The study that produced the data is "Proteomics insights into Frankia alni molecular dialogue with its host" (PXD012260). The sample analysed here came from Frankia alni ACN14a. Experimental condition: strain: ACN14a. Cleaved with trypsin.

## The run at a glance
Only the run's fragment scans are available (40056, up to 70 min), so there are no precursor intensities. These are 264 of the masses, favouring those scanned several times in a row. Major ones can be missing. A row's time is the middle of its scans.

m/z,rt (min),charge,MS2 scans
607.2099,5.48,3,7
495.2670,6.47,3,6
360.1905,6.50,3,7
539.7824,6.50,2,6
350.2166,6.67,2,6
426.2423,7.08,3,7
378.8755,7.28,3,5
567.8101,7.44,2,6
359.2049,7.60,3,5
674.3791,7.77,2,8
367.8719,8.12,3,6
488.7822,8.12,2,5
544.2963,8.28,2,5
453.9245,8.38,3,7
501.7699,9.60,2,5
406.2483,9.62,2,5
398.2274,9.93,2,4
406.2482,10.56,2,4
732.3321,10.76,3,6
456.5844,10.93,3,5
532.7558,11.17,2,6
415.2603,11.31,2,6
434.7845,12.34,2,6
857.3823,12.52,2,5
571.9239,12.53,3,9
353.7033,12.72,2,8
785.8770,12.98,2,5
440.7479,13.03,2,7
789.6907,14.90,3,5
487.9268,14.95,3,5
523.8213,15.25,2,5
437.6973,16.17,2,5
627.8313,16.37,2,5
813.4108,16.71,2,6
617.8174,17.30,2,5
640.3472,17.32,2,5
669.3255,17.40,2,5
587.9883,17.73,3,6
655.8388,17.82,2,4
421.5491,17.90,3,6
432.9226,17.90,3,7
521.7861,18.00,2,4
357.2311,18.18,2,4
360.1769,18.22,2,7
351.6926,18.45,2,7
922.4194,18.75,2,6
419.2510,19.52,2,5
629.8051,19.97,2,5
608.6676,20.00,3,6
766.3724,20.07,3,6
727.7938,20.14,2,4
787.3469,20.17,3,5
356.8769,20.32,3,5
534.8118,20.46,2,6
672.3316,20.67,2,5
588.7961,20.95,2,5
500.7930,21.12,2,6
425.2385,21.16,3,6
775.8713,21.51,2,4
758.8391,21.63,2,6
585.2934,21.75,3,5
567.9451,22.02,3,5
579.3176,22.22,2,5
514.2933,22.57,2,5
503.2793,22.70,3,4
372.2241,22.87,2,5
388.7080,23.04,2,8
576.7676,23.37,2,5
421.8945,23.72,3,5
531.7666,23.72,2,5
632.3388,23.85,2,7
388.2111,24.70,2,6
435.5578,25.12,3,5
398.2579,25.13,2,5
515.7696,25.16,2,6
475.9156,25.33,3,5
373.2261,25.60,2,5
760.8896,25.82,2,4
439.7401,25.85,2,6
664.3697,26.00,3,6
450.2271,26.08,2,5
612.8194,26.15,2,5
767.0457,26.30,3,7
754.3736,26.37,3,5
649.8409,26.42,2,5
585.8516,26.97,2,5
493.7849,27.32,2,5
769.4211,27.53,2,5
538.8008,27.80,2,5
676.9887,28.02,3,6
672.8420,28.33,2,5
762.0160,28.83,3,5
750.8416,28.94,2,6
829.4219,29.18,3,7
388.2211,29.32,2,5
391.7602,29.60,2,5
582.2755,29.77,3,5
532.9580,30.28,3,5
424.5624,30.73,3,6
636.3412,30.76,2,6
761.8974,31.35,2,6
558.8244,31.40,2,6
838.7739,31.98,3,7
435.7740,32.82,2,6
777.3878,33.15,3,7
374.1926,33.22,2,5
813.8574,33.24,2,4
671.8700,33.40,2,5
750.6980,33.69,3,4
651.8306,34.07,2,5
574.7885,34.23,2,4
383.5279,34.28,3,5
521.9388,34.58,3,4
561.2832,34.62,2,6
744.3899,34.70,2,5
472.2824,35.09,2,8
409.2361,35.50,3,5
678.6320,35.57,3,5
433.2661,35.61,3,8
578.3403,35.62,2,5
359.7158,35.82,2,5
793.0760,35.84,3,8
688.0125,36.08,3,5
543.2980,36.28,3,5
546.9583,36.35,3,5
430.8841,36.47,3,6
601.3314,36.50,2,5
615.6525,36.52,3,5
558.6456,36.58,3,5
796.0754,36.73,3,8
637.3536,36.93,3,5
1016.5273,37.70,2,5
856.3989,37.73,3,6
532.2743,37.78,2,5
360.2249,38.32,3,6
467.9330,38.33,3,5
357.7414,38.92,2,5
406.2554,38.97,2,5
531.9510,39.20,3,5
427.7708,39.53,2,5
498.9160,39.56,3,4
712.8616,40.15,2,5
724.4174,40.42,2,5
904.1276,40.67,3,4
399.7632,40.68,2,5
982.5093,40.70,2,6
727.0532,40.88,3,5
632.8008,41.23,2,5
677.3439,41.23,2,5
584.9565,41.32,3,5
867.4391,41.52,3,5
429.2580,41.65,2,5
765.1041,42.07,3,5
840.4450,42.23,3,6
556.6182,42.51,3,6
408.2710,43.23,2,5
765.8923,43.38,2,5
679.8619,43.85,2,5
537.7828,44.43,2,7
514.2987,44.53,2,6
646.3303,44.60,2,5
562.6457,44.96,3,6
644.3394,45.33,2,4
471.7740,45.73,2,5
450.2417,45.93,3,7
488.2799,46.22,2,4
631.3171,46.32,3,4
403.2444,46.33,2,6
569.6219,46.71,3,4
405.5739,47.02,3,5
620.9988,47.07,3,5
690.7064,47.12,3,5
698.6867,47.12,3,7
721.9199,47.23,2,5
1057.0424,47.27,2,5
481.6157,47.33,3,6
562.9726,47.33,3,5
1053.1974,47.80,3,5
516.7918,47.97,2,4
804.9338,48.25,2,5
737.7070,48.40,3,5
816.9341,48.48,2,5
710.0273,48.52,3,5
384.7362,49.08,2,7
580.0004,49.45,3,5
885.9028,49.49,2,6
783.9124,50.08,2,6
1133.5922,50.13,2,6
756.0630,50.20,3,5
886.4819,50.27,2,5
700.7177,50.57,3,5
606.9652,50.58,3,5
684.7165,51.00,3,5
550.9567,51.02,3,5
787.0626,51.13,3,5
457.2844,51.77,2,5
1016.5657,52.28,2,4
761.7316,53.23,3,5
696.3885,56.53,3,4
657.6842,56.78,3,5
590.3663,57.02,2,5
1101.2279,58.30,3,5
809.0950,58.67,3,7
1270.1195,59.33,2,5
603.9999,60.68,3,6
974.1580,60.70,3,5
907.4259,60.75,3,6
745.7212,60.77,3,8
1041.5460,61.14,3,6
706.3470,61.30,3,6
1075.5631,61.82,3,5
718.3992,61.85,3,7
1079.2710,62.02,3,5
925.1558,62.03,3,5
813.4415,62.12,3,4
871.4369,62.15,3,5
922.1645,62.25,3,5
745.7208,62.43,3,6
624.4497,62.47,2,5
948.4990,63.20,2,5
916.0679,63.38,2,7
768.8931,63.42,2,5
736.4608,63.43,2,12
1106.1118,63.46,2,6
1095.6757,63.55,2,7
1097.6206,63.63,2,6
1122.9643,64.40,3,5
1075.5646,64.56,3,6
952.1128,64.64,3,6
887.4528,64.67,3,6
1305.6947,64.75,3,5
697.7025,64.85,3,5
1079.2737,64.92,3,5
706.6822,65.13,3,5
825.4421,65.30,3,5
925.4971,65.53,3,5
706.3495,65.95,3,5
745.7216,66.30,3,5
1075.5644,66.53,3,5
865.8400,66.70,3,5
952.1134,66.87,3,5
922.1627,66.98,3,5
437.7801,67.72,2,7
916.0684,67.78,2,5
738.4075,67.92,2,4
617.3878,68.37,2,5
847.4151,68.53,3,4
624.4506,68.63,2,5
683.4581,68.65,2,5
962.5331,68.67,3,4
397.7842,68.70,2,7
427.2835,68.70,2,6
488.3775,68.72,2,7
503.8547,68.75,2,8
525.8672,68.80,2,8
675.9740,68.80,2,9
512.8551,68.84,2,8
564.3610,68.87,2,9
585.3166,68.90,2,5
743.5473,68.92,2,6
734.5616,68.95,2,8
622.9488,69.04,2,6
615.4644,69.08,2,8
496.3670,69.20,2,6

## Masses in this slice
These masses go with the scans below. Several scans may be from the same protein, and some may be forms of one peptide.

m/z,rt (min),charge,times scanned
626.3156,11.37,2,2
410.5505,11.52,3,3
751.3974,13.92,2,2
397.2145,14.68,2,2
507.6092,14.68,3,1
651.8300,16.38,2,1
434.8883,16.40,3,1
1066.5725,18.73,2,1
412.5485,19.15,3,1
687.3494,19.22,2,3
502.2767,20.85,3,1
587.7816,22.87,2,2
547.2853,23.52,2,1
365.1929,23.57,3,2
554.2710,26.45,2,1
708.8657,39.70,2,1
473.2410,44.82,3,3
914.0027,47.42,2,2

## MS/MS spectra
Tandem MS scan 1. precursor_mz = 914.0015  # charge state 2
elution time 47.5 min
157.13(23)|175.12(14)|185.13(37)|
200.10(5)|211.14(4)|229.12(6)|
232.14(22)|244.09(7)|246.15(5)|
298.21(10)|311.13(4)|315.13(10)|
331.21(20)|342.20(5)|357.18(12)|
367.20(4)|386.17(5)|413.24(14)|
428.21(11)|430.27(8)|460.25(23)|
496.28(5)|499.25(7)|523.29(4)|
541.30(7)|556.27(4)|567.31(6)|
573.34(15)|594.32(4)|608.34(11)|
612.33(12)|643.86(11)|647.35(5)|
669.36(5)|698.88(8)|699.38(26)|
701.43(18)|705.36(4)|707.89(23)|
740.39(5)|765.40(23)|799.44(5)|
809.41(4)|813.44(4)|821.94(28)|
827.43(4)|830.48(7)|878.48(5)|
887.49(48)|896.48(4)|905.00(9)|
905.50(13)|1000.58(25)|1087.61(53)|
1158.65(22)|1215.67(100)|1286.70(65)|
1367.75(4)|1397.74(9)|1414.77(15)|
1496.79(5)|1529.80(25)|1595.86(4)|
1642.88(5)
Likeliest peptide: ALLDQAGASLGEKIEVGR [0.99]
Ions assigned: 1215.67 -> y12, 1286.70 -> y13, 1087.61 -> y10, 887.49 -> y8, 185.13 -> b2, 821.94 -> y16^2, 699.38 -> y14-NH3^2, 1000.58 -> y9, 1529.80 -> y15, 460.25 -> y4, 157.13 -> a2, 765.40 -> y15^2, 707.89 -> y14^2, 1158.65 -> y11, 232.14 -> y2, 331.21 -> y3, 701.43 -> y6, 573.34 -> y5, 1414.77 -> y14, 175.12 -> y1, 413.24 -> b4, 905.50 -> precursor-NH3^2, 357.18 -> int(LDQ), 612.33 -> b6, 643.86 -> y13^2, 428.21 -> int(LDQA), 608.34 -> y12^2, 298.21 -> b3, 315.13 -> int(DQA), 1397.74 -> y14-NH3, 905.00 -> precursor-H2O^2, 698.88 -> y14-H2O^2, 541.30 -> b5, 244.09 -> int(DQ), 830.48 -> y7, 229.12 -> int(LD), 200.10 -> int(QA), 1496.79 -> b15, 740.39 -> b8, 878.48 -> y17^2, 799.44 -> a9, 342.20 -> int(LLD), 669.36 -> b7, 1642.88 -> y16, 594.32 -> b6-H2O, 1595.86 -> b16, 1367.75 -> b14, 523.29 -> b5-H2O, 809.41 -> b9-H2O, 827.43 -> b9

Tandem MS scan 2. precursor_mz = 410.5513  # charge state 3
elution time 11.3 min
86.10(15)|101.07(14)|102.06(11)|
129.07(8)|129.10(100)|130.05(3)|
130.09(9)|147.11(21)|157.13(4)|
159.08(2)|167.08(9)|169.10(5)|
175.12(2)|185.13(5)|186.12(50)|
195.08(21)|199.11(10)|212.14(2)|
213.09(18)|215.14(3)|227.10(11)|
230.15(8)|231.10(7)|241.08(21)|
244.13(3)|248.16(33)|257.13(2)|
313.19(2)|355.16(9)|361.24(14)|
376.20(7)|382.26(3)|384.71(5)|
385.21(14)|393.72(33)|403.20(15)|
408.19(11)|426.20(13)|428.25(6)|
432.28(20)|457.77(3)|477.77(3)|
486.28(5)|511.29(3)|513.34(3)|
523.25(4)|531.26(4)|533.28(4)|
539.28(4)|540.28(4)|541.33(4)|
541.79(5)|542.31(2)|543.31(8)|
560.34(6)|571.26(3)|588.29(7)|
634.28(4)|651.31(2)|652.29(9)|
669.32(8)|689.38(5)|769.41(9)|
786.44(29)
Likeliest peptide: EEGKPEQAITK [0.99]
Ions assigned: 129.10 -> y1-H2O, 186.12 -> int(GK), 248.16 -> y2, 393.72 -> y7^2, 786.44 -> y7, 147.11 -> y1, 241.08 -> b2-H2O, 432.28 -> y4, 86.10 -> immonium L/I, 385.21 -> y7-NH3^2, 101.07 -> immonium Q, 361.24 -> y3, 426.20 -> b4-H2O, 227.10 -> int(PE), 102.06 -> a1, 199.11 -> int(PE-CO), 130.09 -> y1-NH3, 769.41 -> y7-NH3, 355.16 -> int(PEQ), 652.29 -> b6-H2O, 543.31 -> y5-NH3, 230.15 -> y2-H2O, 231.10 -> a2, 560.34 -> y5, 486.28 -> y9^2, 384.71 -> y7-H2O^2, 541.79 -> y10-H2O^2, 185.13 -> int(AI), 157.13 -> int(AI-CO), 523.25 -> b5-H2O, 539.28 -> int(PEQAI), 215.14 -> int(IT), 457.77 -> y8^2, 477.77 -> y9-NH3^2, 313.19 -> int(QAI)

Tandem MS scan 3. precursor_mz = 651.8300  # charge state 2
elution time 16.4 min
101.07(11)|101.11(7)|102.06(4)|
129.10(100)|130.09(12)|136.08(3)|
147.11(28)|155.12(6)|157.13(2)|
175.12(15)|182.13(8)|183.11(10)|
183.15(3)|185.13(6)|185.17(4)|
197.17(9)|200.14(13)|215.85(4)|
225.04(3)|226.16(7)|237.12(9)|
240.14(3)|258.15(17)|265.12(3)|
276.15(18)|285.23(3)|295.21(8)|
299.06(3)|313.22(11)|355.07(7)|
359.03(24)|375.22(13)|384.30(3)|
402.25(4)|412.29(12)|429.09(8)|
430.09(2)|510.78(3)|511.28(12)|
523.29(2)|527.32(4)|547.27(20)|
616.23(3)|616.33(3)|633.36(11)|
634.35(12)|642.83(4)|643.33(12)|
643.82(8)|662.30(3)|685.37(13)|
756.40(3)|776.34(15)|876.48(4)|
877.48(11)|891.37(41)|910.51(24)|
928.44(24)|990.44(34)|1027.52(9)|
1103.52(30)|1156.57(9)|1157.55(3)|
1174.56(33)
Likeliest peptide: KALVDNDGDVEK [0.99]
Ions assigned: 129.10 -> y1-H2O, 891.37 -> y8, 990.44 -> y9, 1174.56 -> y11, 1103.52 -> y10, 147.11 -> y1, 928.44 -> b9, 547.27 -> y5, 276.15 -> y2, 258.15 -> y2-H2O, 776.34 -> y7, 375.22 -> y3, 200.14 -> b2, 130.09 -> y1-NH3, 643.33 -> precursor-NH3^2, 412.29 -> b4, 313.22 -> b3, 183.11 -> b2-NH3, 1027.52 -> b10, 295.21 -> b3-H2O, 182.13 -> b2-H2O, 101.11 -> a1, 185.13 -> int(AL), 527.32 -> b5, 102.06 -> immonium E, 642.83 -> precursor-H2O^2, 756.40 -> b7, 384.30 -> a4, 285.23 -> a3, 662.30 -> y6, 157.13 -> int(AL-CO)

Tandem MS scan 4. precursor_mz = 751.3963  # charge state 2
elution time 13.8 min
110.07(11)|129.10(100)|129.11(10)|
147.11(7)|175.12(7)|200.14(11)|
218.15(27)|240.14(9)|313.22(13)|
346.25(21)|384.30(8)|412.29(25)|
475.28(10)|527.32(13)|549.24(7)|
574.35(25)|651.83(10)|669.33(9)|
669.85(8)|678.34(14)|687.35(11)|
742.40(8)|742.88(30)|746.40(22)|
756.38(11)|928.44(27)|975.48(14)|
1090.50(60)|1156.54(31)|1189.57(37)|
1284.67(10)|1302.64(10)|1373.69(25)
Compared with scan 3, the neutral mass is about 199.13 Da heavier. Recurring here: scan 3's b2, b3, b4, b5, b9 and y1. Moved by the same mass: scan 3's y2 to 475.28 (y4 here), y3 to 574.35 (y5 here), y5 to 746.40 (y7 here), y7 to 975.48 (y9 here), y8 to 1090.50 (y10 here).
Likeliest peptide: KALVDNDGDVEKAK [0.99]
Ions assigned: 129.10 -> y1-H2O, 1090.50 -> y10, 1189.57 -> y11, 1156.54 -> b11, 742.88 -> precursor-NH3^2, 928.44 -> b9, 218.15 -> y2, 412.29 -> b4, 574.35 -> y5, 1373.69 -> y13, 746.40 -> y7, 346.25 -> y3, 678.34 -> b13^2, 975.48 -> y9, 313.22 -> b3, 527.32 -> b5, 687.35 -> y13^2, 756.38 -> b7, 200.14 -> b2, 1302.64 -> y12, 651.83 -> y12^2, 475.28 -> y4, 669.33 -> b13-H2O^2, 742.40 -> precursor-H2O^2, 384.30 -> a4, 147.11 -> y1

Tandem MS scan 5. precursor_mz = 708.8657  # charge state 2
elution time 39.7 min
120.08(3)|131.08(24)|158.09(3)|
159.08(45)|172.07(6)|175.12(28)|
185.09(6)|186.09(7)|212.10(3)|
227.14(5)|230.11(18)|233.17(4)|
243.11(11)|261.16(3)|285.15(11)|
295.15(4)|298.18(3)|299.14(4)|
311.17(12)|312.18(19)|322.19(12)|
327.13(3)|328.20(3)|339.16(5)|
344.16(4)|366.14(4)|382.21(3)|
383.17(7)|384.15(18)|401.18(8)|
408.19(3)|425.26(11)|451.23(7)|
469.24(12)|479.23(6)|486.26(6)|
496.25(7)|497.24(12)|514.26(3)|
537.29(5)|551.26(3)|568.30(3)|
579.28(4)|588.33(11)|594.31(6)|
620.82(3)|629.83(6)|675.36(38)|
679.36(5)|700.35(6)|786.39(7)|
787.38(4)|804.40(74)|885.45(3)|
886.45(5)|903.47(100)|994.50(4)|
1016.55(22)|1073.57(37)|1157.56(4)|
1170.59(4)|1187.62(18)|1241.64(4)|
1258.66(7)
Likeliest peptide: SAANGLVESYLHR [0.99]
Ions assigned: 903.47 -> y7, 804.40 -> y6, 159.08 -> b2, 675.36 -> y5, 1073.57 -> y9, 175.12 -> y1, 131.08 -> a2, 1016.55 -> y8, 312.18 -> y2, 384.15 -> b5-NH3, 230.11 -> b3, 1187.62 -> y10, 497.24 -> b6-NH3, 285.15 -> int(NGL), 425.26 -> y3, 588.33 -> y4, 243.11 -> int(ANG), 401.18 -> b5, 1258.66 -> y11, 186.09 -> int(AN), 383.17 -> b5-H2O, 786.39 -> y6-H2O, 496.25 -> b6-H2O, 700.35 -> precursor-NH3^2, 629.83 -> y11^2, 172.07 -> int(NG), 594.31 -> y10^2, 486.26 -> a6, 886.45 -> y7-NH3, 537.29 -> y9^2, 1241.64 -> y11-NH3, 787.38 -> y6-NH3, 344.16 -> b4, 1170.59 -> y10-NH3, 295.15 -> y2-NH3, 514.26 -> b6, 158.09 -> y1-NH3, 885.45 -> y7-H2O, 327.13 -> b4-NH3, 620.82 -> y11-H2O^2, 212.10 -> b3-H2O

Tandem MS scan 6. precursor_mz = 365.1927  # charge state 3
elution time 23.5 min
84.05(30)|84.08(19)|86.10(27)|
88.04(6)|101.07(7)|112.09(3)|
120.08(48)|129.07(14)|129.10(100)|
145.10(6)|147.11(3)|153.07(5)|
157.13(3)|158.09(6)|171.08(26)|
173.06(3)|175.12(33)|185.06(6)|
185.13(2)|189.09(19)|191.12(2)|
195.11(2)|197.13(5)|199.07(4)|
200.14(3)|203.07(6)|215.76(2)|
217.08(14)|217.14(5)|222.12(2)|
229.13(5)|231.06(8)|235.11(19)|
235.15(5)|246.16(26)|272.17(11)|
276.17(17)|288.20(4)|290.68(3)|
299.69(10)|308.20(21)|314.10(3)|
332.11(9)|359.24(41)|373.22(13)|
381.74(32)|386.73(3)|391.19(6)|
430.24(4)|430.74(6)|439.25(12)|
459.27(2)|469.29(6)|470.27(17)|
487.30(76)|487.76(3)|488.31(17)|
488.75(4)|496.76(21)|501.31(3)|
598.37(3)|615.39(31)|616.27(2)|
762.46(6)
Likeliest peptide: TDDFKQLAR [0.99]
Ions assigned: 487.30 -> y4, 120.08 -> immonium F, 359.24 -> y3, 175.12 -> y1, 381.74 -> y6^2, 615.39 -> y5, 84.05 -> immonium Q-NH3, 86.10 -> immonium L/I, 246.16 -> y2, 496.76 -> y8^2, 308.20 -> y5^2, 84.08 -> immonium K-NH3, 189.09 -> a2, 276.17 -> int(FK), 470.27 -> y4-NH3, 217.08 -> b2, 373.22 -> y6-NH3^2, 439.25 -> y7^2, 299.69 -> y5-NH3^2, 332.11 -> b3, 231.06 -> int(DD), 101.07 -> immonium Q, 203.07 -> int(DD-CO), 469.29 -> y4-H2O, 762.46 -> y6, 158.09 -> y1-NH3, 88.04 -> immonium D, 430.74 -> y7-NH3^2, 229.13 -> y2-NH3, 199.07 -> b2-H2O, 430.24 -> y7-H2O^2, 598.37 -> y5-NH3, 314.10 -> b3-H2O, 112.09 -> immonium R-NH3, 157.13 -> int(LA-CO), 487.76 -> y8-H2O^2, 185.13 -> int(LA)

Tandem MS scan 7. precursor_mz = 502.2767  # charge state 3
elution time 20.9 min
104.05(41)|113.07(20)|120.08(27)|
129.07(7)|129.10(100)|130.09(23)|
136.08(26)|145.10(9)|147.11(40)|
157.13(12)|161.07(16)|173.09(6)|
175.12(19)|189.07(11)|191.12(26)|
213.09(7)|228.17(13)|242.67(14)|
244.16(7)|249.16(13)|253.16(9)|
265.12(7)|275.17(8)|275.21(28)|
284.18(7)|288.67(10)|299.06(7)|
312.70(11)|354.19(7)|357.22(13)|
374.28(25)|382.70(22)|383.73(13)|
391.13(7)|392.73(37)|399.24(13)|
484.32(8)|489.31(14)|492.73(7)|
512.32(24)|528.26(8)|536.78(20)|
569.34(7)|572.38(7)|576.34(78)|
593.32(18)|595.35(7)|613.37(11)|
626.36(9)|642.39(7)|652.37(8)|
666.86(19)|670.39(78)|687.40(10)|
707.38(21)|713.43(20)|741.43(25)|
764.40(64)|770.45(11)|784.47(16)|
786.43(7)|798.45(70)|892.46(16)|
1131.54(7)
Likeliest peptide: LRELTGAGMSDVKK [0.99]
Ions assigned: 129.10 -> y1-H2O, 576.34 -> y5, 670.39 -> b6, 798.45 -> b8, 764.40 -> y7, 104.05 -> immonium M, 147.11 -> y1, 275.21 -> y2, 191.12 -> b3-H2O^2, 741.43 -> b7, 374.28 -> y3, 512.32 -> b4, 130.09 -> y1-NH3, 382.70 -> y7^2, 707.38 -> y6, 713.43 -> a7, 161.07 -> int(GM-CO), 892.46 -> y9, 489.31 -> y4, 399.24 -> b3, 228.17 -> int(VK), 189.07 -> int(GM), 770.45 -> a8, 613.37 -> b5, 288.67 -> y5^2, 253.16 -> b2-NH3, 652.37 -> b6-H2O, 484.32 -> a4, 391.13 -> int(GMSD), 1131.54 -> b11, 354.19 -> y6^2, 129.07 -> int(GA)

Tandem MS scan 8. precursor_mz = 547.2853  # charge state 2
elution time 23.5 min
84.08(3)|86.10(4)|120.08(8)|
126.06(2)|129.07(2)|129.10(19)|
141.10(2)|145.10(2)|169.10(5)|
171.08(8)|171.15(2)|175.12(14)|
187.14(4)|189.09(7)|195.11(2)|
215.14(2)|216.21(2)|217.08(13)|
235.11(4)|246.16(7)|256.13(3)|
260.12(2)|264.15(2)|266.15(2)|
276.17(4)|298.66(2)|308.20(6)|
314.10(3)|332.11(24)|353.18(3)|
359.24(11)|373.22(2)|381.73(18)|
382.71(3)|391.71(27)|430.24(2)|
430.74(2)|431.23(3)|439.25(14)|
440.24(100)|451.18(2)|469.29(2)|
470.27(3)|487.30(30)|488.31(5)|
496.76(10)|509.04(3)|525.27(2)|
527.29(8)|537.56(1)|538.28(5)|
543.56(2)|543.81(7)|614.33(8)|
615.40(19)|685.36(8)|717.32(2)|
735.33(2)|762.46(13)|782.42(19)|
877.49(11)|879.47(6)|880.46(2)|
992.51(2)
Same neutral mass as scan 6, at another charge and at about the same time. Recurring here: scan 6's y3, y4, y5, y5^2, y6, y6^2, y7^2 and y8^2.
Likeliest peptide: TDDFKQLAR [0.99]
Ions assigned: 487.30 -> y4, 332.11 -> b3, 615.40 -> y5, 381.73 -> y6^2, 175.12 -> y1, 439.25 -> y7^2, 217.08 -> b2, 762.46 -> y6, 877.49 -> y7, 359.24 -> y3, 496.76 -> y8^2, 120.08 -> immonium F, 189.09 -> a2, 246.16 -> y2, 308.20 -> y5^2, 538.28 -> precursor-H2O^2, 86.10 -> immonium L/I, 276.17 -> int(FK), 470.27 -> y4-NH3, 314.10 -> b3-H2O, 84.08 -> immonium K-NH3, 373.22 -> y6-NH3^2, 469.29 -> y4-H2O, 430.24 -> y7-H2O^2, 735.33 -> b6, 430.74 -> y7-NH3^2, 717.32 -> b6-H2O

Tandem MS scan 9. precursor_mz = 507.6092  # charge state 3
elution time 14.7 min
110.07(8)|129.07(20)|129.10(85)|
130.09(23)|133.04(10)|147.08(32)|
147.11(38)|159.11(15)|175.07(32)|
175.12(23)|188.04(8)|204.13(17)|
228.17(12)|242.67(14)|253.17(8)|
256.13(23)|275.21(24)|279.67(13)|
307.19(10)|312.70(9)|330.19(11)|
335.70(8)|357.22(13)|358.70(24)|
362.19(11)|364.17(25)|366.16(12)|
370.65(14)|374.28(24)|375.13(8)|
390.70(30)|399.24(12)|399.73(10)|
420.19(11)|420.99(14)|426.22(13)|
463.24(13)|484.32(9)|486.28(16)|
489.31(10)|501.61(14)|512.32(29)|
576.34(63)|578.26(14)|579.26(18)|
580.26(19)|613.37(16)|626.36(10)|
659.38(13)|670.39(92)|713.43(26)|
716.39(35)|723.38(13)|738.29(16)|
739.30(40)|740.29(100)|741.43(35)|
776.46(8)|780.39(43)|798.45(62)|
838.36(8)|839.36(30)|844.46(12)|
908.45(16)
Compared with scan 7, the neutral mass is about 16.00 Da heavier. Recurring here: that scan's b6, b7, b8, y1, y2, y3, y4 and y5. Moved by the same mass, divided by the ion's charge: scan 7's y6 to 723.38, y6^2 to 362.19, y7 to 780.39, y7^2 to 390.70, y9 to 908.45.
Likeliest peptide: LRELTGAGM(+15.99)SDVKK [0.99]
Ions assigned: 670.39 -> b6, 129.10 -> y1-H2O, 576.34 -> y5, 798.45 -> b8, 780.39 -> y7, 147.11 -> y1, 716.39 -> y7-CH4SO, 741.43 -> b7, 390.70 -> y7^2, 512.32 -> b4, 713.43 -> a7, 358.70 -> y7-CH4SO^2, 275.21 -> y2, 374.28 -> y3, 130.09 -> y1-NH3, 129.07 -> int(GA), 486.28 -> precursor-CH4SO^3, 908.45 -> y9, 613.37 -> b5, 501.61 -> precursor-H2O^3, 723.38 -> y6, 659.38 -> y6-CH4SO, 426.22 -> y8^2, 279.67 -> y5-H2O^2, 399.24 -> b3, 844.46 -> y9-CH4SO, 228.17 -> int(VK), 362.19 -> y6^2, 330.19 -> y6-CH4SO^2, 307.19 -> b5^2, 399.73 -> b8^2, 489.31 -> y4, 484.32 -> a4, 253.17 -> b2-NH3, 335.70 -> b6^2

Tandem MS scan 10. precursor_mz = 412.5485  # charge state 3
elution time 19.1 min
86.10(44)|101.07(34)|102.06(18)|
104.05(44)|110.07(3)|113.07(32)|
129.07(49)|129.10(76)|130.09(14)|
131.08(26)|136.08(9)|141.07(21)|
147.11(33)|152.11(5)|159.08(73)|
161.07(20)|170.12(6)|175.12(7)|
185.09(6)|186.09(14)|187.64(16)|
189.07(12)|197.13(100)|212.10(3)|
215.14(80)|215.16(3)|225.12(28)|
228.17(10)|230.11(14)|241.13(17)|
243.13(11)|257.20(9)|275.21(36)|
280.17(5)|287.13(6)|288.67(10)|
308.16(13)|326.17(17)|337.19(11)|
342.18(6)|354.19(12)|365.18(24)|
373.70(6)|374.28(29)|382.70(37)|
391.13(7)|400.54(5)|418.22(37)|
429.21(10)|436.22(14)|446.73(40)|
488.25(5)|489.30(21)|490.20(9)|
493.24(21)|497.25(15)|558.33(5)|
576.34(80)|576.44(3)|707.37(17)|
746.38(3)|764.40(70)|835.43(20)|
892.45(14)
Against scan 7, the neutral mass is about 269.18 Da lighter. Recurring here: that scan's y4, y5, y5^2, y6, y6^2, y7, y7^2 and y9. Moved by the same mass: scan 7's b4 to 243.13 (b2 here).
Likeliest peptide: ELTGAGMSDVKK [0.99]
Ions assigned: 215.14 -> a2, 576.34 -> y5, 129.10 -> y1-H2O, 159.08 -> int(TG), 764.40 -> y7, 129.07 -> int(GA), 104.05 -> immonium M, 86.10 -> immonium L/I, 446.73 -> y9^2, 382.70 -> y7^2, 418.22 -> y8^2, 275.21 -> y2, 101.07 -> int(GA-CO), 147.11 -> y1, 374.28 -> y3, 225.12 -> b2-H2O, 131.08 -> int(TG-CO), 489.30 -> y4, 141.07 -> int(TG-H2O), 161.07 -> int(GM-CO), 835.43 -> y8, 102.06 -> a1, 707.37 -> y6, 326.17 -> b3-H2O, 187.64 -> y3^2, 497.25 -> y10^2, 892.45 -> y9, 186.09 -> int(GAG), 130.09 -> y1-NH3, 230.11 -> int(TGA), 189.07 -> int(GM), 354.19 -> y6^2, 243.13 -> b2, 228.17 -> int(VK), 288.67 -> y5^2, 257.20 -> y2-H2O, 391.13 -> int(GMSD), 373.70 -> y7-H2O^2, 287.13 -> int(TGAG), 558.33 -> y5-H2O, 488.25 -> y10-H2O^2, 746.38 -> y7-H2O, 212.10 -> int(TGA-H2O)

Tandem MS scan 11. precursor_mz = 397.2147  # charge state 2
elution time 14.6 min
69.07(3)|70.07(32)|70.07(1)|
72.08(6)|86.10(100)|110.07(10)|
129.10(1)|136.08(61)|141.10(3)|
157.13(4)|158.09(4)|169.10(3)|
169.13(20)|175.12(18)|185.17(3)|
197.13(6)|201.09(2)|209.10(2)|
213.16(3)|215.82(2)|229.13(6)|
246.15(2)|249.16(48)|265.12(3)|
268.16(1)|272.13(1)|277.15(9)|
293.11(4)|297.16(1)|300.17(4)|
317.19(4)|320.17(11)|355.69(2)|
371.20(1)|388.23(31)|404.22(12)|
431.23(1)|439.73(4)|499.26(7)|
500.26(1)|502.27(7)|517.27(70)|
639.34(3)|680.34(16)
Likeliest peptide: IYEAAAR [0.99]
Ions assigned: 86.10 -> immonium L/I, 517.27 -> y5, 136.08 -> immonium Y, 249.16 -> a2, 388.23 -> y4, 175.12 -> y1, 680.34 -> y6, 277.15 -> b2, 499.26 -> y5-H2O, 229.13 -> y2-NH3, 158.09 -> y1-NH3, 317.19 -> y3, 293.11 -> int(YE), 300.17 -> y3-NH3, 265.12 -> int(YE-CO), 201.09 -> int(EA), 246.15 -> y2, 272.13 -> int(EAA), 371.20 -> y4-NH3

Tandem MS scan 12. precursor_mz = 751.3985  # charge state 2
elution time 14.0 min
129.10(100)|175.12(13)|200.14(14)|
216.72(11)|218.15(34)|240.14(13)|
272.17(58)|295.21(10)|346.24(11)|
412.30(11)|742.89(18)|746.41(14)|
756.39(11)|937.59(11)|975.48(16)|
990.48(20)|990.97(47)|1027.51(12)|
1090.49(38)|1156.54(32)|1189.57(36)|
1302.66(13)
The same precursor as scan 4 and at about the same time. Recurring here: scan 4's b11, y2, y3, y7, y9, y10, y11 and y12.
Likeliest peptide: KALVDNDGDVEKAK [0.99]
Ions assigned: 129.10 -> y1-H2O, 1090.49 -> y10, 1189.57 -> y11, 218.15 -> y2, 1156.54 -> b11, 742.89 -> precursor-NH3^2, 975.48 -> y9, 746.41 -> y7, 200.14 -> b2, 1302.66 -> y12, 1027.51 -> b10, 412.30 -> b4, 346.24 -> y3, 756.39 -> b7, 295.21 -> b3-H2O

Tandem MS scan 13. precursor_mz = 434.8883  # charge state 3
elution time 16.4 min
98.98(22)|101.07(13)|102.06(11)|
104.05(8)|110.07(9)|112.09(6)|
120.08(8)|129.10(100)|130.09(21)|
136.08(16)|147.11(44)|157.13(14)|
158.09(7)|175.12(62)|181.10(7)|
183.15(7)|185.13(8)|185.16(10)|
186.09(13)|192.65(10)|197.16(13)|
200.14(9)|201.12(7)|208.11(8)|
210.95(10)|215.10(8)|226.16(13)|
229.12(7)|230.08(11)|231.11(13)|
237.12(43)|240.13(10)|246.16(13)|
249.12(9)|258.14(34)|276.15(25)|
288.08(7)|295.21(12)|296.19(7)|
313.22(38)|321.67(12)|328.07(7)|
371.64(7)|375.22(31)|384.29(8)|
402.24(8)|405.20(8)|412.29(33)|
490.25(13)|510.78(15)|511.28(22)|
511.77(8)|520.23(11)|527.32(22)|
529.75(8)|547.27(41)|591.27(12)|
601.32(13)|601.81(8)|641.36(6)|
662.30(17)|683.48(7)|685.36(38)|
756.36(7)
The same neutral mass as scan 3, at another charge and at about the same time. Shared peaks include that scan's b3, b4, b5, y1, y2, y3, y5 and y6.
Likeliest peptide: KALVDNDGDVEK [0.99]
Ions assigned: 129.10 -> y1-H2O, 147.11 -> y1, 547.27 -> y5, 313.22 -> b3, 258.14 -> y2-H2O, 412.29 -> b4, 375.22 -> y3, 276.15 -> y2, 527.32 -> b5, 130.09 -> y1-NH3, 662.30 -> y6, 490.25 -> y4, 295.21 -> b3-H2O, 102.06 -> immonium E, 200.14 -> b2, 384.29 -> a4, 288.08 -> int(DGD), 296.19 -> b3-NH3, 641.36 -> b6

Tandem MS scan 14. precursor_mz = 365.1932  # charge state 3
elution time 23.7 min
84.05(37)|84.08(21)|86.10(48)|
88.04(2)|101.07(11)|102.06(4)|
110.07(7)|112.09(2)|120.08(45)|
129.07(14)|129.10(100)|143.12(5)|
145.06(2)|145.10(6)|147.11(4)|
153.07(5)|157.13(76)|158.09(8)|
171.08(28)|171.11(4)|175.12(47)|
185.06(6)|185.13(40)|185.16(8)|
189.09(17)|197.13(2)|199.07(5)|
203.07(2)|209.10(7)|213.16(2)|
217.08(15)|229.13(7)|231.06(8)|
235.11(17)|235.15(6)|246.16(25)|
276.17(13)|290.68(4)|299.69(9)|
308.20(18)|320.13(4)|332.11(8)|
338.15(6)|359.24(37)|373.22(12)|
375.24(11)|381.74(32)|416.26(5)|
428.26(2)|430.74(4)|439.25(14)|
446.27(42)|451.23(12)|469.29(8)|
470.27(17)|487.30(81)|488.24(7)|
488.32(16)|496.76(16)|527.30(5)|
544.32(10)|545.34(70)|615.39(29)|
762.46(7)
The same precursor as scan 6 and at about the same time. The peaks in common include scan 6's y3, y4, y5, y5^2, y6, y6^2, y7^2 and y8^2.
Likeliest peptide: TDDFKQLAR [0.99]
Ions assigned: 487.30 -> y4, 157.13 -> int(LA-CO), 86.10 -> immonium L/I, 175.12 -> y1, 120.08 -> immonium F, 185.13 -> int(LA), 359.24 -> y3, 84.05 -> immonium Q-NH3, 381.74 -> y6^2, 615.39 -> y5, 246.16 -> y2, 84.08 -> immonium K-NH3, 308.20 -> y5^2, 470.27 -> y4-NH3, 189.09 -> a2, 496.76 -> y8^2, 217.08 -> b2, 439.25 -> y7^2, 276.17 -> int(FK), 373.22 -> y6-NH3^2, 101.07 -> immonium Q, 299.69 -> y5-NH3^2, 231.06 -> int(DD), 469.29 -> y4-H2O, 158.09 -> y1-NH3, 332.11 -> b3, 229.13 -> y2-NH3, 762.46 -> y6, 199.07 -> b2-H2O, 430.74 -> y7-NH3^2, 112.09 -> immonium R-NH3, 88.04 -> immonium D, 203.07 -> int(DD-CO)

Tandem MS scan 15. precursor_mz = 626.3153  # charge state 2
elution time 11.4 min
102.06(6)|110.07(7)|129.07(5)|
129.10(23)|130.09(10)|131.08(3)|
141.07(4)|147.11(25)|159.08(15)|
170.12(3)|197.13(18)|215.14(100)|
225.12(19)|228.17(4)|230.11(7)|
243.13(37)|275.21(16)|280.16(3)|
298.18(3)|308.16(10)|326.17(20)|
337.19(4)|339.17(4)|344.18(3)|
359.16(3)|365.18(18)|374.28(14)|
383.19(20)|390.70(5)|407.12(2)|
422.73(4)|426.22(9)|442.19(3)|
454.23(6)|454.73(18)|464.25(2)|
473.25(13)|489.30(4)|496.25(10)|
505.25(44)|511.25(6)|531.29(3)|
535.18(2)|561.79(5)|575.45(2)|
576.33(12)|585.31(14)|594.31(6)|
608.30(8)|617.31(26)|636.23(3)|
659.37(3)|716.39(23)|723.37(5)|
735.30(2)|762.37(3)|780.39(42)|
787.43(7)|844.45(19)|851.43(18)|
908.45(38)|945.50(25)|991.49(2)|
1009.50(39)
Compared with scan 10, this peptide measures about 15.99 Da heavier. Shared peaks include that scan's b2, y1, y2, y3, y4 and y5. Moved by the same mass, divided by the ion's charge: that scan's y6 to 723.37, y7 to 780.39, y7^2 to 390.70, y8 to 851.43, y8^2 to 426.22.
Likeliest peptide: ELTGAGM(+15.99)SDVKK [0.99]
Ions assigned: 215.14 -> a2, 505.25 -> y10^2, 780.39 -> y7, 1009.50 -> y10, 908.45 -> y9, 243.13 -> b2, 617.31 -> precursor-H2O^2, 945.50 -> y10-CH4SO, 147.11 -> y1, 129.10 -> y1-H2O, 716.39 -> y7-CH4SO, 326.17 -> b3-H2O, 383.19 -> b4-H2O, 225.12 -> b2-H2O, 844.45 -> y9-CH4SO, 454.73 -> y9^2, 851.43 -> y8, 275.21 -> y2, 159.08 -> int(TG), 374.28 -> y3, 473.25 -> y10-CH4SO^2, 576.33 -> y5, 130.09 -> y1-NH3, 496.25 -> y10-H2O^2, 426.22 -> y8^2, 787.43 -> y8-CH4SO, 230.11 -> int(TGA), 454.23 -> b5-H2O, 102.06 -> a1, 511.25 -> b6-H2O, 594.31 -> precursor-CH4SO^2, 723.37 -> y6, 390.70 -> y7^2, 561.79 -> y11^2, 129.07 -> int(GA), 422.73 -> y9-CH4SO^2, 141.07 -> int(TG-H2O), 489.30 -> y4, 228.17 -> int(VK), 344.18 -> b3, 131.08 -> int(TG-CO), 991.49 -> y10-H2O, 407.12 -> int(GM(+15.99)SD)

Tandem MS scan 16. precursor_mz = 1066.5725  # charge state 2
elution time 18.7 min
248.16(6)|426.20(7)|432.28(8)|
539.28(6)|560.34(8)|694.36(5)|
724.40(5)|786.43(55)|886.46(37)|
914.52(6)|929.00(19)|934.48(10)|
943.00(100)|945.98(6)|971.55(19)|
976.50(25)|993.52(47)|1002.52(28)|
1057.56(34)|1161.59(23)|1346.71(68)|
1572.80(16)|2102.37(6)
Relative to scan 2, this peptide measures about 902.50 Da heavier. Recurring here: scan 2's y2, y4, y5 and y7.
Likeliest peptide: KIYEAAAREEGKPEQAITK [0.99]
Ions assigned: 943.00 -> b17^2, 1346.71 -> b12, 786.43 -> y7, 993.52 -> b18^2, 886.46 -> b16^2, 1057.56 -> precursor-H2O^2, 1002.52 -> y18^2, 1161.59 -> b10, 971.55 -> y9, 1572.80 -> b14, 934.48 -> b17-NH3^2, 432.28 -> y4, 560.34 -> y5, 426.20 -> int(PEQA), 248.16 -> y2, 945.98 -> y17^2, 914.52 -> y8, 539.28 -> int(PEQAI)

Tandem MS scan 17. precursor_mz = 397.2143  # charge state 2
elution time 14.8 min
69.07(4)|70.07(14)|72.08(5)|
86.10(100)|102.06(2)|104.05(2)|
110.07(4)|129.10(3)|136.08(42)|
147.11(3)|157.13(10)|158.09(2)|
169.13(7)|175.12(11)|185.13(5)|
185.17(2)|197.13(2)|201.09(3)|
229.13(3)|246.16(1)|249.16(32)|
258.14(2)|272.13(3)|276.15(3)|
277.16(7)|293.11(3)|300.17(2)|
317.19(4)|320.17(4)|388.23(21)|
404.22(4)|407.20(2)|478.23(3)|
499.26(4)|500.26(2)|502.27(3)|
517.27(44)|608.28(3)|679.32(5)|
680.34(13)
Same precursor as scan 11 and at about the same time. Recurring here: that scan's b2, y1, y2, y3, y4, y5 and y6.
Likeliest peptide: IYEAAAR [0.99]
Ions assigned: 86.10 -> immonium L/I, 517.27 -> y5, 136.08 -> immonium Y, 249.16 -> a2, 388.23 -> y4, 680.34 -> y6, 175.12 -> y1, 277.16 -> b2, 499.26 -> y5-H2O, 317.19 -> y3, 272.13 -> int(EAA), 201.09 -> int(EA), 293.11 -> int(YE), 229.13 -> y2-NH3, 158.09 -> y1-NH3, 300.17 -> y3-NH3, 102.06 -> immonium E, 246.16 -> y2

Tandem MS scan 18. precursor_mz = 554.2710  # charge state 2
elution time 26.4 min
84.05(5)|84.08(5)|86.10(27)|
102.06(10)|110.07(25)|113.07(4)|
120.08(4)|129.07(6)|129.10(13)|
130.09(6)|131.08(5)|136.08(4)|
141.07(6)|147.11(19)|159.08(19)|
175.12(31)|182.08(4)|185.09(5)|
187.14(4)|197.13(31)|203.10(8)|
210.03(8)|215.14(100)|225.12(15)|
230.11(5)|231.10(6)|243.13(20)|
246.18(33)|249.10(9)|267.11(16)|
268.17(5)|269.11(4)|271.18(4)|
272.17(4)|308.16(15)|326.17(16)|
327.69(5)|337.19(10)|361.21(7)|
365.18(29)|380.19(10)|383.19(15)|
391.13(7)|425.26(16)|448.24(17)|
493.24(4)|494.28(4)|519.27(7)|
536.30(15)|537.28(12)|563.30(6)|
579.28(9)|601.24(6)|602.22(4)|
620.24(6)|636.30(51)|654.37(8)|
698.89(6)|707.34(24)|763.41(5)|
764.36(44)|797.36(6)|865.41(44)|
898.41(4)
Relative to scan 10, this peptide measures about 128.10 Da lighter. Recurring here: scan 10's b2 and y1. Moved by the same mass: that scan's y3 to 246.18 (y2 here), y4 to 361.21 (y3 here), y5 to 448.24 (y4 here), y6 to 579.28 (y5 here), y7 to 636.30 (y6 here).
Likeliest peptide: ELTGAGMSDVK [0.99]
Ions assigned: 215.14 -> a2, 636.30 -> y6, 865.41 -> y9, 764.36 -> y8, 246.18 -> y2, 86.10 -> immonium L/I, 707.34 -> y7, 243.13 -> b2, 147.11 -> y1, 159.08 -> int(TG), 448.24 -> y4, 326.17 -> b3-H2O, 383.19 -> b4-H2O, 225.12 -> b2-H2O, 129.10 -> y1-H2O, 102.06 -> a1, 579.28 -> y5, 361.21 -> y3, 391.13 -> int(GMSD), 130.09 -> y1-NH3, 129.07 -> int(GA), 141.07 -> int(TG-H2O), 84.05 -> immonium E-H2O, 84.08 -> immonium K-NH3, 131.08 -> int(TG-CO), 230.11 -> int(TGA)

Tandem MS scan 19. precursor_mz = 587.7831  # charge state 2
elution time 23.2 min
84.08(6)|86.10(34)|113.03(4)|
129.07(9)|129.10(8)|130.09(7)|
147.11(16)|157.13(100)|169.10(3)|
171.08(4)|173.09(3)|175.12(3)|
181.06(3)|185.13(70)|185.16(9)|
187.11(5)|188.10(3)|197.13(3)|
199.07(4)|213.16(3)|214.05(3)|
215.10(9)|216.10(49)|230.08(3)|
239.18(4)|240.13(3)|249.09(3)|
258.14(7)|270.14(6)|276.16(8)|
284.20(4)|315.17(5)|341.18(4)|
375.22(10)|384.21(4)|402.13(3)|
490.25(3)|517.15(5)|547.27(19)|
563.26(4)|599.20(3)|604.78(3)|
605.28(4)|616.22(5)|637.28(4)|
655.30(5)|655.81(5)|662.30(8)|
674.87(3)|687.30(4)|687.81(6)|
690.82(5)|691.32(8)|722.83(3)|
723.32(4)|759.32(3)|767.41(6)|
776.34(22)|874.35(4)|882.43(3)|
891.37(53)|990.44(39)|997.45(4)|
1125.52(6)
Compared with scan 13, the neutral mass is about 128.09 Da lighter. Recurring here: scan 13's y1, y2, y3, y4, y5 and y6. Shifted by that mass: that scan's b3 to 185.13 (b2 here), b4 to 284.20 (b3 here).
Likeliest peptide: ALVDNDGDVEK [0.99]
Ions assigned: 157.13 -> a2, 185.13 -> b2, 891.37 -> y8, 990.44 -> y9, 86.10 -> immonium L/I, 776.34 -> y7, 547.27 -> y5, 147.11 -> y1, 375.22 -> y3, 215.10 -> int(VD), 185.16 -> int(LV-CO), 662.30 -> y6, 129.10 -> y1-H2O, 276.16 -> y2, 130.09 -> y1-NH3, 258.14 -> y2-H2O, 84.08 -> immonium K-NH3, 187.11 -> int(VD-CO), 284.20 -> b3, 402.13 -> int(DNDG), 759.32 -> y7-NH3, 213.16 -> int(LV), 230.08 -> int(DN), 490.25 -> y4
Likely interfering peptide: TNVATM(+15.99)GADDFRSTEK, 3+, precursor 586.94. Ions: 216.10 -> b2, 315.17 -> b3, 767.41 -> y6, 882.43 -> y7, 997.45 -> y8, 1125.52 -> y10

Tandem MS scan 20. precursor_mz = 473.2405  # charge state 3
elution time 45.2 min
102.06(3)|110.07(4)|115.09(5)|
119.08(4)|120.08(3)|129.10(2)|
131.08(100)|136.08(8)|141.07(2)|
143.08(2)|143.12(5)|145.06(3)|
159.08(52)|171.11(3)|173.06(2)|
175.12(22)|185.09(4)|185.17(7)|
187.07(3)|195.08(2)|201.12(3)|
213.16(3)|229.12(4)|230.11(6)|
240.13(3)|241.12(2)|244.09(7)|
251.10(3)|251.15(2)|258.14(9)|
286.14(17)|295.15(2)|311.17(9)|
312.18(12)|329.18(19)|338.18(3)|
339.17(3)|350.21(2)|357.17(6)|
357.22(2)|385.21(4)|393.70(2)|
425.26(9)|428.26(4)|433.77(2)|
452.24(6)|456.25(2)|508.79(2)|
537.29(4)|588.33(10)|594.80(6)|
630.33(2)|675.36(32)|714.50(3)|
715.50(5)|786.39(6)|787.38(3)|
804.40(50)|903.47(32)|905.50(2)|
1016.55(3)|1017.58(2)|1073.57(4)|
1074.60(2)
Relative to scan 5, the neutral mass is about 0.98 Da heavier. The peaks in common include scan 5's y3, y4, y5, y6, y7, y8, y9 and y9^2. Shifted by that mass, divided by the ion's charge: scan 5's y10^2 to 594.80, y11^2 to 630.33.
Likeliest peptide: SAAN(+0.98)GLVESYLHR [0.99]
Ions assigned: 131.08 -> a2, 159.08 -> b2, 804.40 -> y6, 903.47 -> y7, 675.36 -> y5, 175.12 -> y1, 286.14 -> int(N(+0.98)GL), 312.18 -> y2, 588.33 -> y4, 425.26 -> y3, 136.08 -> immonium Y, 244.09 -> int(AN(+0.98)G), 185.17 -> int(LV-CO), 230.11 -> b3, 786.39 -> y6-H2O, 452.24 -> y7^2, 594.80 -> y10^2, 143.12 -> int(GL-CO), 115.09 -> int(AA-CO), 229.12 -> int(VE), 1073.57 -> y9, 110.07 -> immonium H, 537.29 -> y9^2, 385.21 -> int(N(+0.98)GLV), 102.06 -> immonium E, 201.12 -> int(VE-CO), 213.16 -> int(LV), 171.11 -> int(GL), 1016.55 -> y8, 787.38 -> y6-NH3, 338.18 -> y5^2, 145.06 -> int(N(+0.98)G-CO), 187.07 -> int(AN(+0.98)), 251.10 -> int(SY), 141.07 -> b2-H2O, 630.33 -> y11^2, 173.06 -> int(N(+0.98)G), 295.15 -> y2-NH3, 143.08 -> int(AA), 251.15 -> int(LH), 393.70 -> y6-H2O^2

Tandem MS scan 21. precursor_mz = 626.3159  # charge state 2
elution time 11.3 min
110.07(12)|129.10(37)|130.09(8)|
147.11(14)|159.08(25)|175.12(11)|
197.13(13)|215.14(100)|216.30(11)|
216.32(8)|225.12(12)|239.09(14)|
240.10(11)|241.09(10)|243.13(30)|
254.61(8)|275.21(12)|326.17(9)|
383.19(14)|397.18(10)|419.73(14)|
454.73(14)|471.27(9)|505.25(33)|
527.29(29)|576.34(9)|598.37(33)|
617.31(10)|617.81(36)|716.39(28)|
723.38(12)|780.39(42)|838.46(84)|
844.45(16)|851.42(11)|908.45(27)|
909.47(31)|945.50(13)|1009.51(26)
Same precursor as scan 15 and at about the same time. Recurring here: scan 15's y5, y6, y7, y8, y9, y9^2, y10 and y10^2.
Likeliest peptide: ELTGAGM(+15.99)SDVKK [0.99]
Ions assigned: 215.14 -> a2, 780.39 -> y7, 129.10 -> y1-H2O, 617.81 -> precursor-NH3^2, 505.25 -> y10^2, 243.13 -> b2, 716.39 -> y7-CH4SO, 908.45 -> y9, 1009.51 -> y10, 159.08 -> int(TG), 844.45 -> y9-CH4SO, 454.73 -> y9^2, 147.11 -> y1, 383.19 -> b4-H2O, 945.50 -> y10-CH4SO, 275.21 -> y2, 225.12 -> b2-H2O, 723.38 -> y6, 851.42 -> y8, 617.31 -> precursor-H2O^2, 326.17 -> b3-H2O, 576.34 -> y5, 130.09 -> y1-NH3

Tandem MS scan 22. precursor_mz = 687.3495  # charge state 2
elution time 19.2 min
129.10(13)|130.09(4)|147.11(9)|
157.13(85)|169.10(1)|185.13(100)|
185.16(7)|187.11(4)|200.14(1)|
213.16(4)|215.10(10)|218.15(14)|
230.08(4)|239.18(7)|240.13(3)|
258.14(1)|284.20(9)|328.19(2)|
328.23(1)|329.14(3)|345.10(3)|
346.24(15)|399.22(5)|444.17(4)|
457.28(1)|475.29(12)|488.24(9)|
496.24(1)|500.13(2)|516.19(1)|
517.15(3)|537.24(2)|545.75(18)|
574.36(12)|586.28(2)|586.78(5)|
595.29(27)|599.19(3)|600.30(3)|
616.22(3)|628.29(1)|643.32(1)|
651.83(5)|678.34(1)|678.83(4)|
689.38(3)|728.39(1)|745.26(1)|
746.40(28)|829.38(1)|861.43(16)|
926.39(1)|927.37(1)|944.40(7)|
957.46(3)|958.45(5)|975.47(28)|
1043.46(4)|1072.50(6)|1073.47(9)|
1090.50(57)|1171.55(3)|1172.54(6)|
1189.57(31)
Relative to scan 4, this peptide measures about 128.09 Da lighter. Shared peaks include scan 4's y3, y4, y5, y7, y9, y10, y11 and y12^2. Shifted by that mass: that scan's b3 to 185.13 (b2 here), b4 to 284.20 (b3 here), b5 to 399.22 (b4 here), b7 to 628.29 (b6 here).
Likeliest peptide: ALVDNDGDVEKAK [0.99]
Ions assigned: 185.13 -> b2, 157.13 -> a2, 1090.50 -> y10, 1189.57 -> y11, 746.40 -> y7, 975.47 -> y9, 595.29 -> y11^2, 545.75 -> y10^2, 861.43 -> y8, 346.24 -> y3, 218.15 -> y2, 129.10 -> y1-H2O, 574.36 -> y5, 475.29 -> y4, 215.10 -> int(VD), 488.24 -> y9^2, 147.11 -> y1, 1073.47 -> y10-NH3, 284.20 -> b3, 185.16 -> int(LV-CO), 1172.54 -> y11-NH3, 1072.50 -> y10-H2O, 958.45 -> y9-NH3, 651.83 -> y12^2, 399.22 -> b4, 586.78 -> y11-NH3^2, 130.09 -> y1-NH3, 187.11 -> int(VD-CO), 444.17 -> int(VDND), 230.08 -> int(DN), 678.83 -> precursor-NH3^2, 213.16 -> int(LV), 689.38 -> y6, 957.46 -> y9-H2O, 240.13 -> int(EK-H2O), 345.10 -> int(DND), 600.30 -> a6, 329.14 -> int(VDN), 1171.55 -> y11-H2O, 328.19 -> int(LVD), 586.28 -> y11-H2O^2, 537.24 -> y10-NH3^2, 643.32 -> y12-NH3^2, 328.23 -> y3-H2O, 258.14 -> int(EK), 457.28 -> y4-H2O, 678.34 -> precursor-H2O^2, 728.39 -> y7-H2O, 628.29 -> b6, 200.14 -> y2-H2O, 496.24 -> b5-NH3

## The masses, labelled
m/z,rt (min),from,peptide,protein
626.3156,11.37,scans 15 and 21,ELTGAGM(+15.99)SDVKK,tsf
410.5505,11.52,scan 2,EEGKPEQAITK,tsf
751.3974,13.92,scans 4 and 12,KALVDNDGDVEKAK,tsf
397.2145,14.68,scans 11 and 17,IYEAAAR,tsf
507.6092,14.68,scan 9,LRELTGAGM(+15.99)SDVKK,tsf
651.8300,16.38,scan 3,KALVDNDGDVEK,tsf
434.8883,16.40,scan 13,KALVDNDGDVEK,tsf
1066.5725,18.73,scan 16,KIYEAAAREEGKPEQAITK,tsf
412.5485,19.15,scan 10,ELTGAGMSDVKK,tsf
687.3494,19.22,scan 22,ALVDNDGDVEKAK,tsf
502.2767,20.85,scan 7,LRELTGAGMSDVKK,tsf
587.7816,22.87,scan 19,ALVDNDGDVEK,tsf
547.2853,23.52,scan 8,TDDFKQLAR,tsf
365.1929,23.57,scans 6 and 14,TDDFKQLAR,tsf
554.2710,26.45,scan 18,ELTGAGMSDVK,tsf
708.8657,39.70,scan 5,SAANGLVESYLHR,tsf
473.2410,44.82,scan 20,SAAN(+0.98)GLVESYLHR,tsf
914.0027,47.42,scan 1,ALLDQAGASLGEKIEVGR,tsf

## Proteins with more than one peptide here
- Scans 1, 2, 3, 4, 5, 6, 7, 8, 9, 10, 11, 12, 13, 14, 15, 16, 17, 18, 19, 20, 21 and 22: 13 peptides of Elongation factor Ts (tsf, Q0RDQ5). These scans cover residues 12-38, 56-68, 93-101, 130-148 and 178-195 of its 204 residues.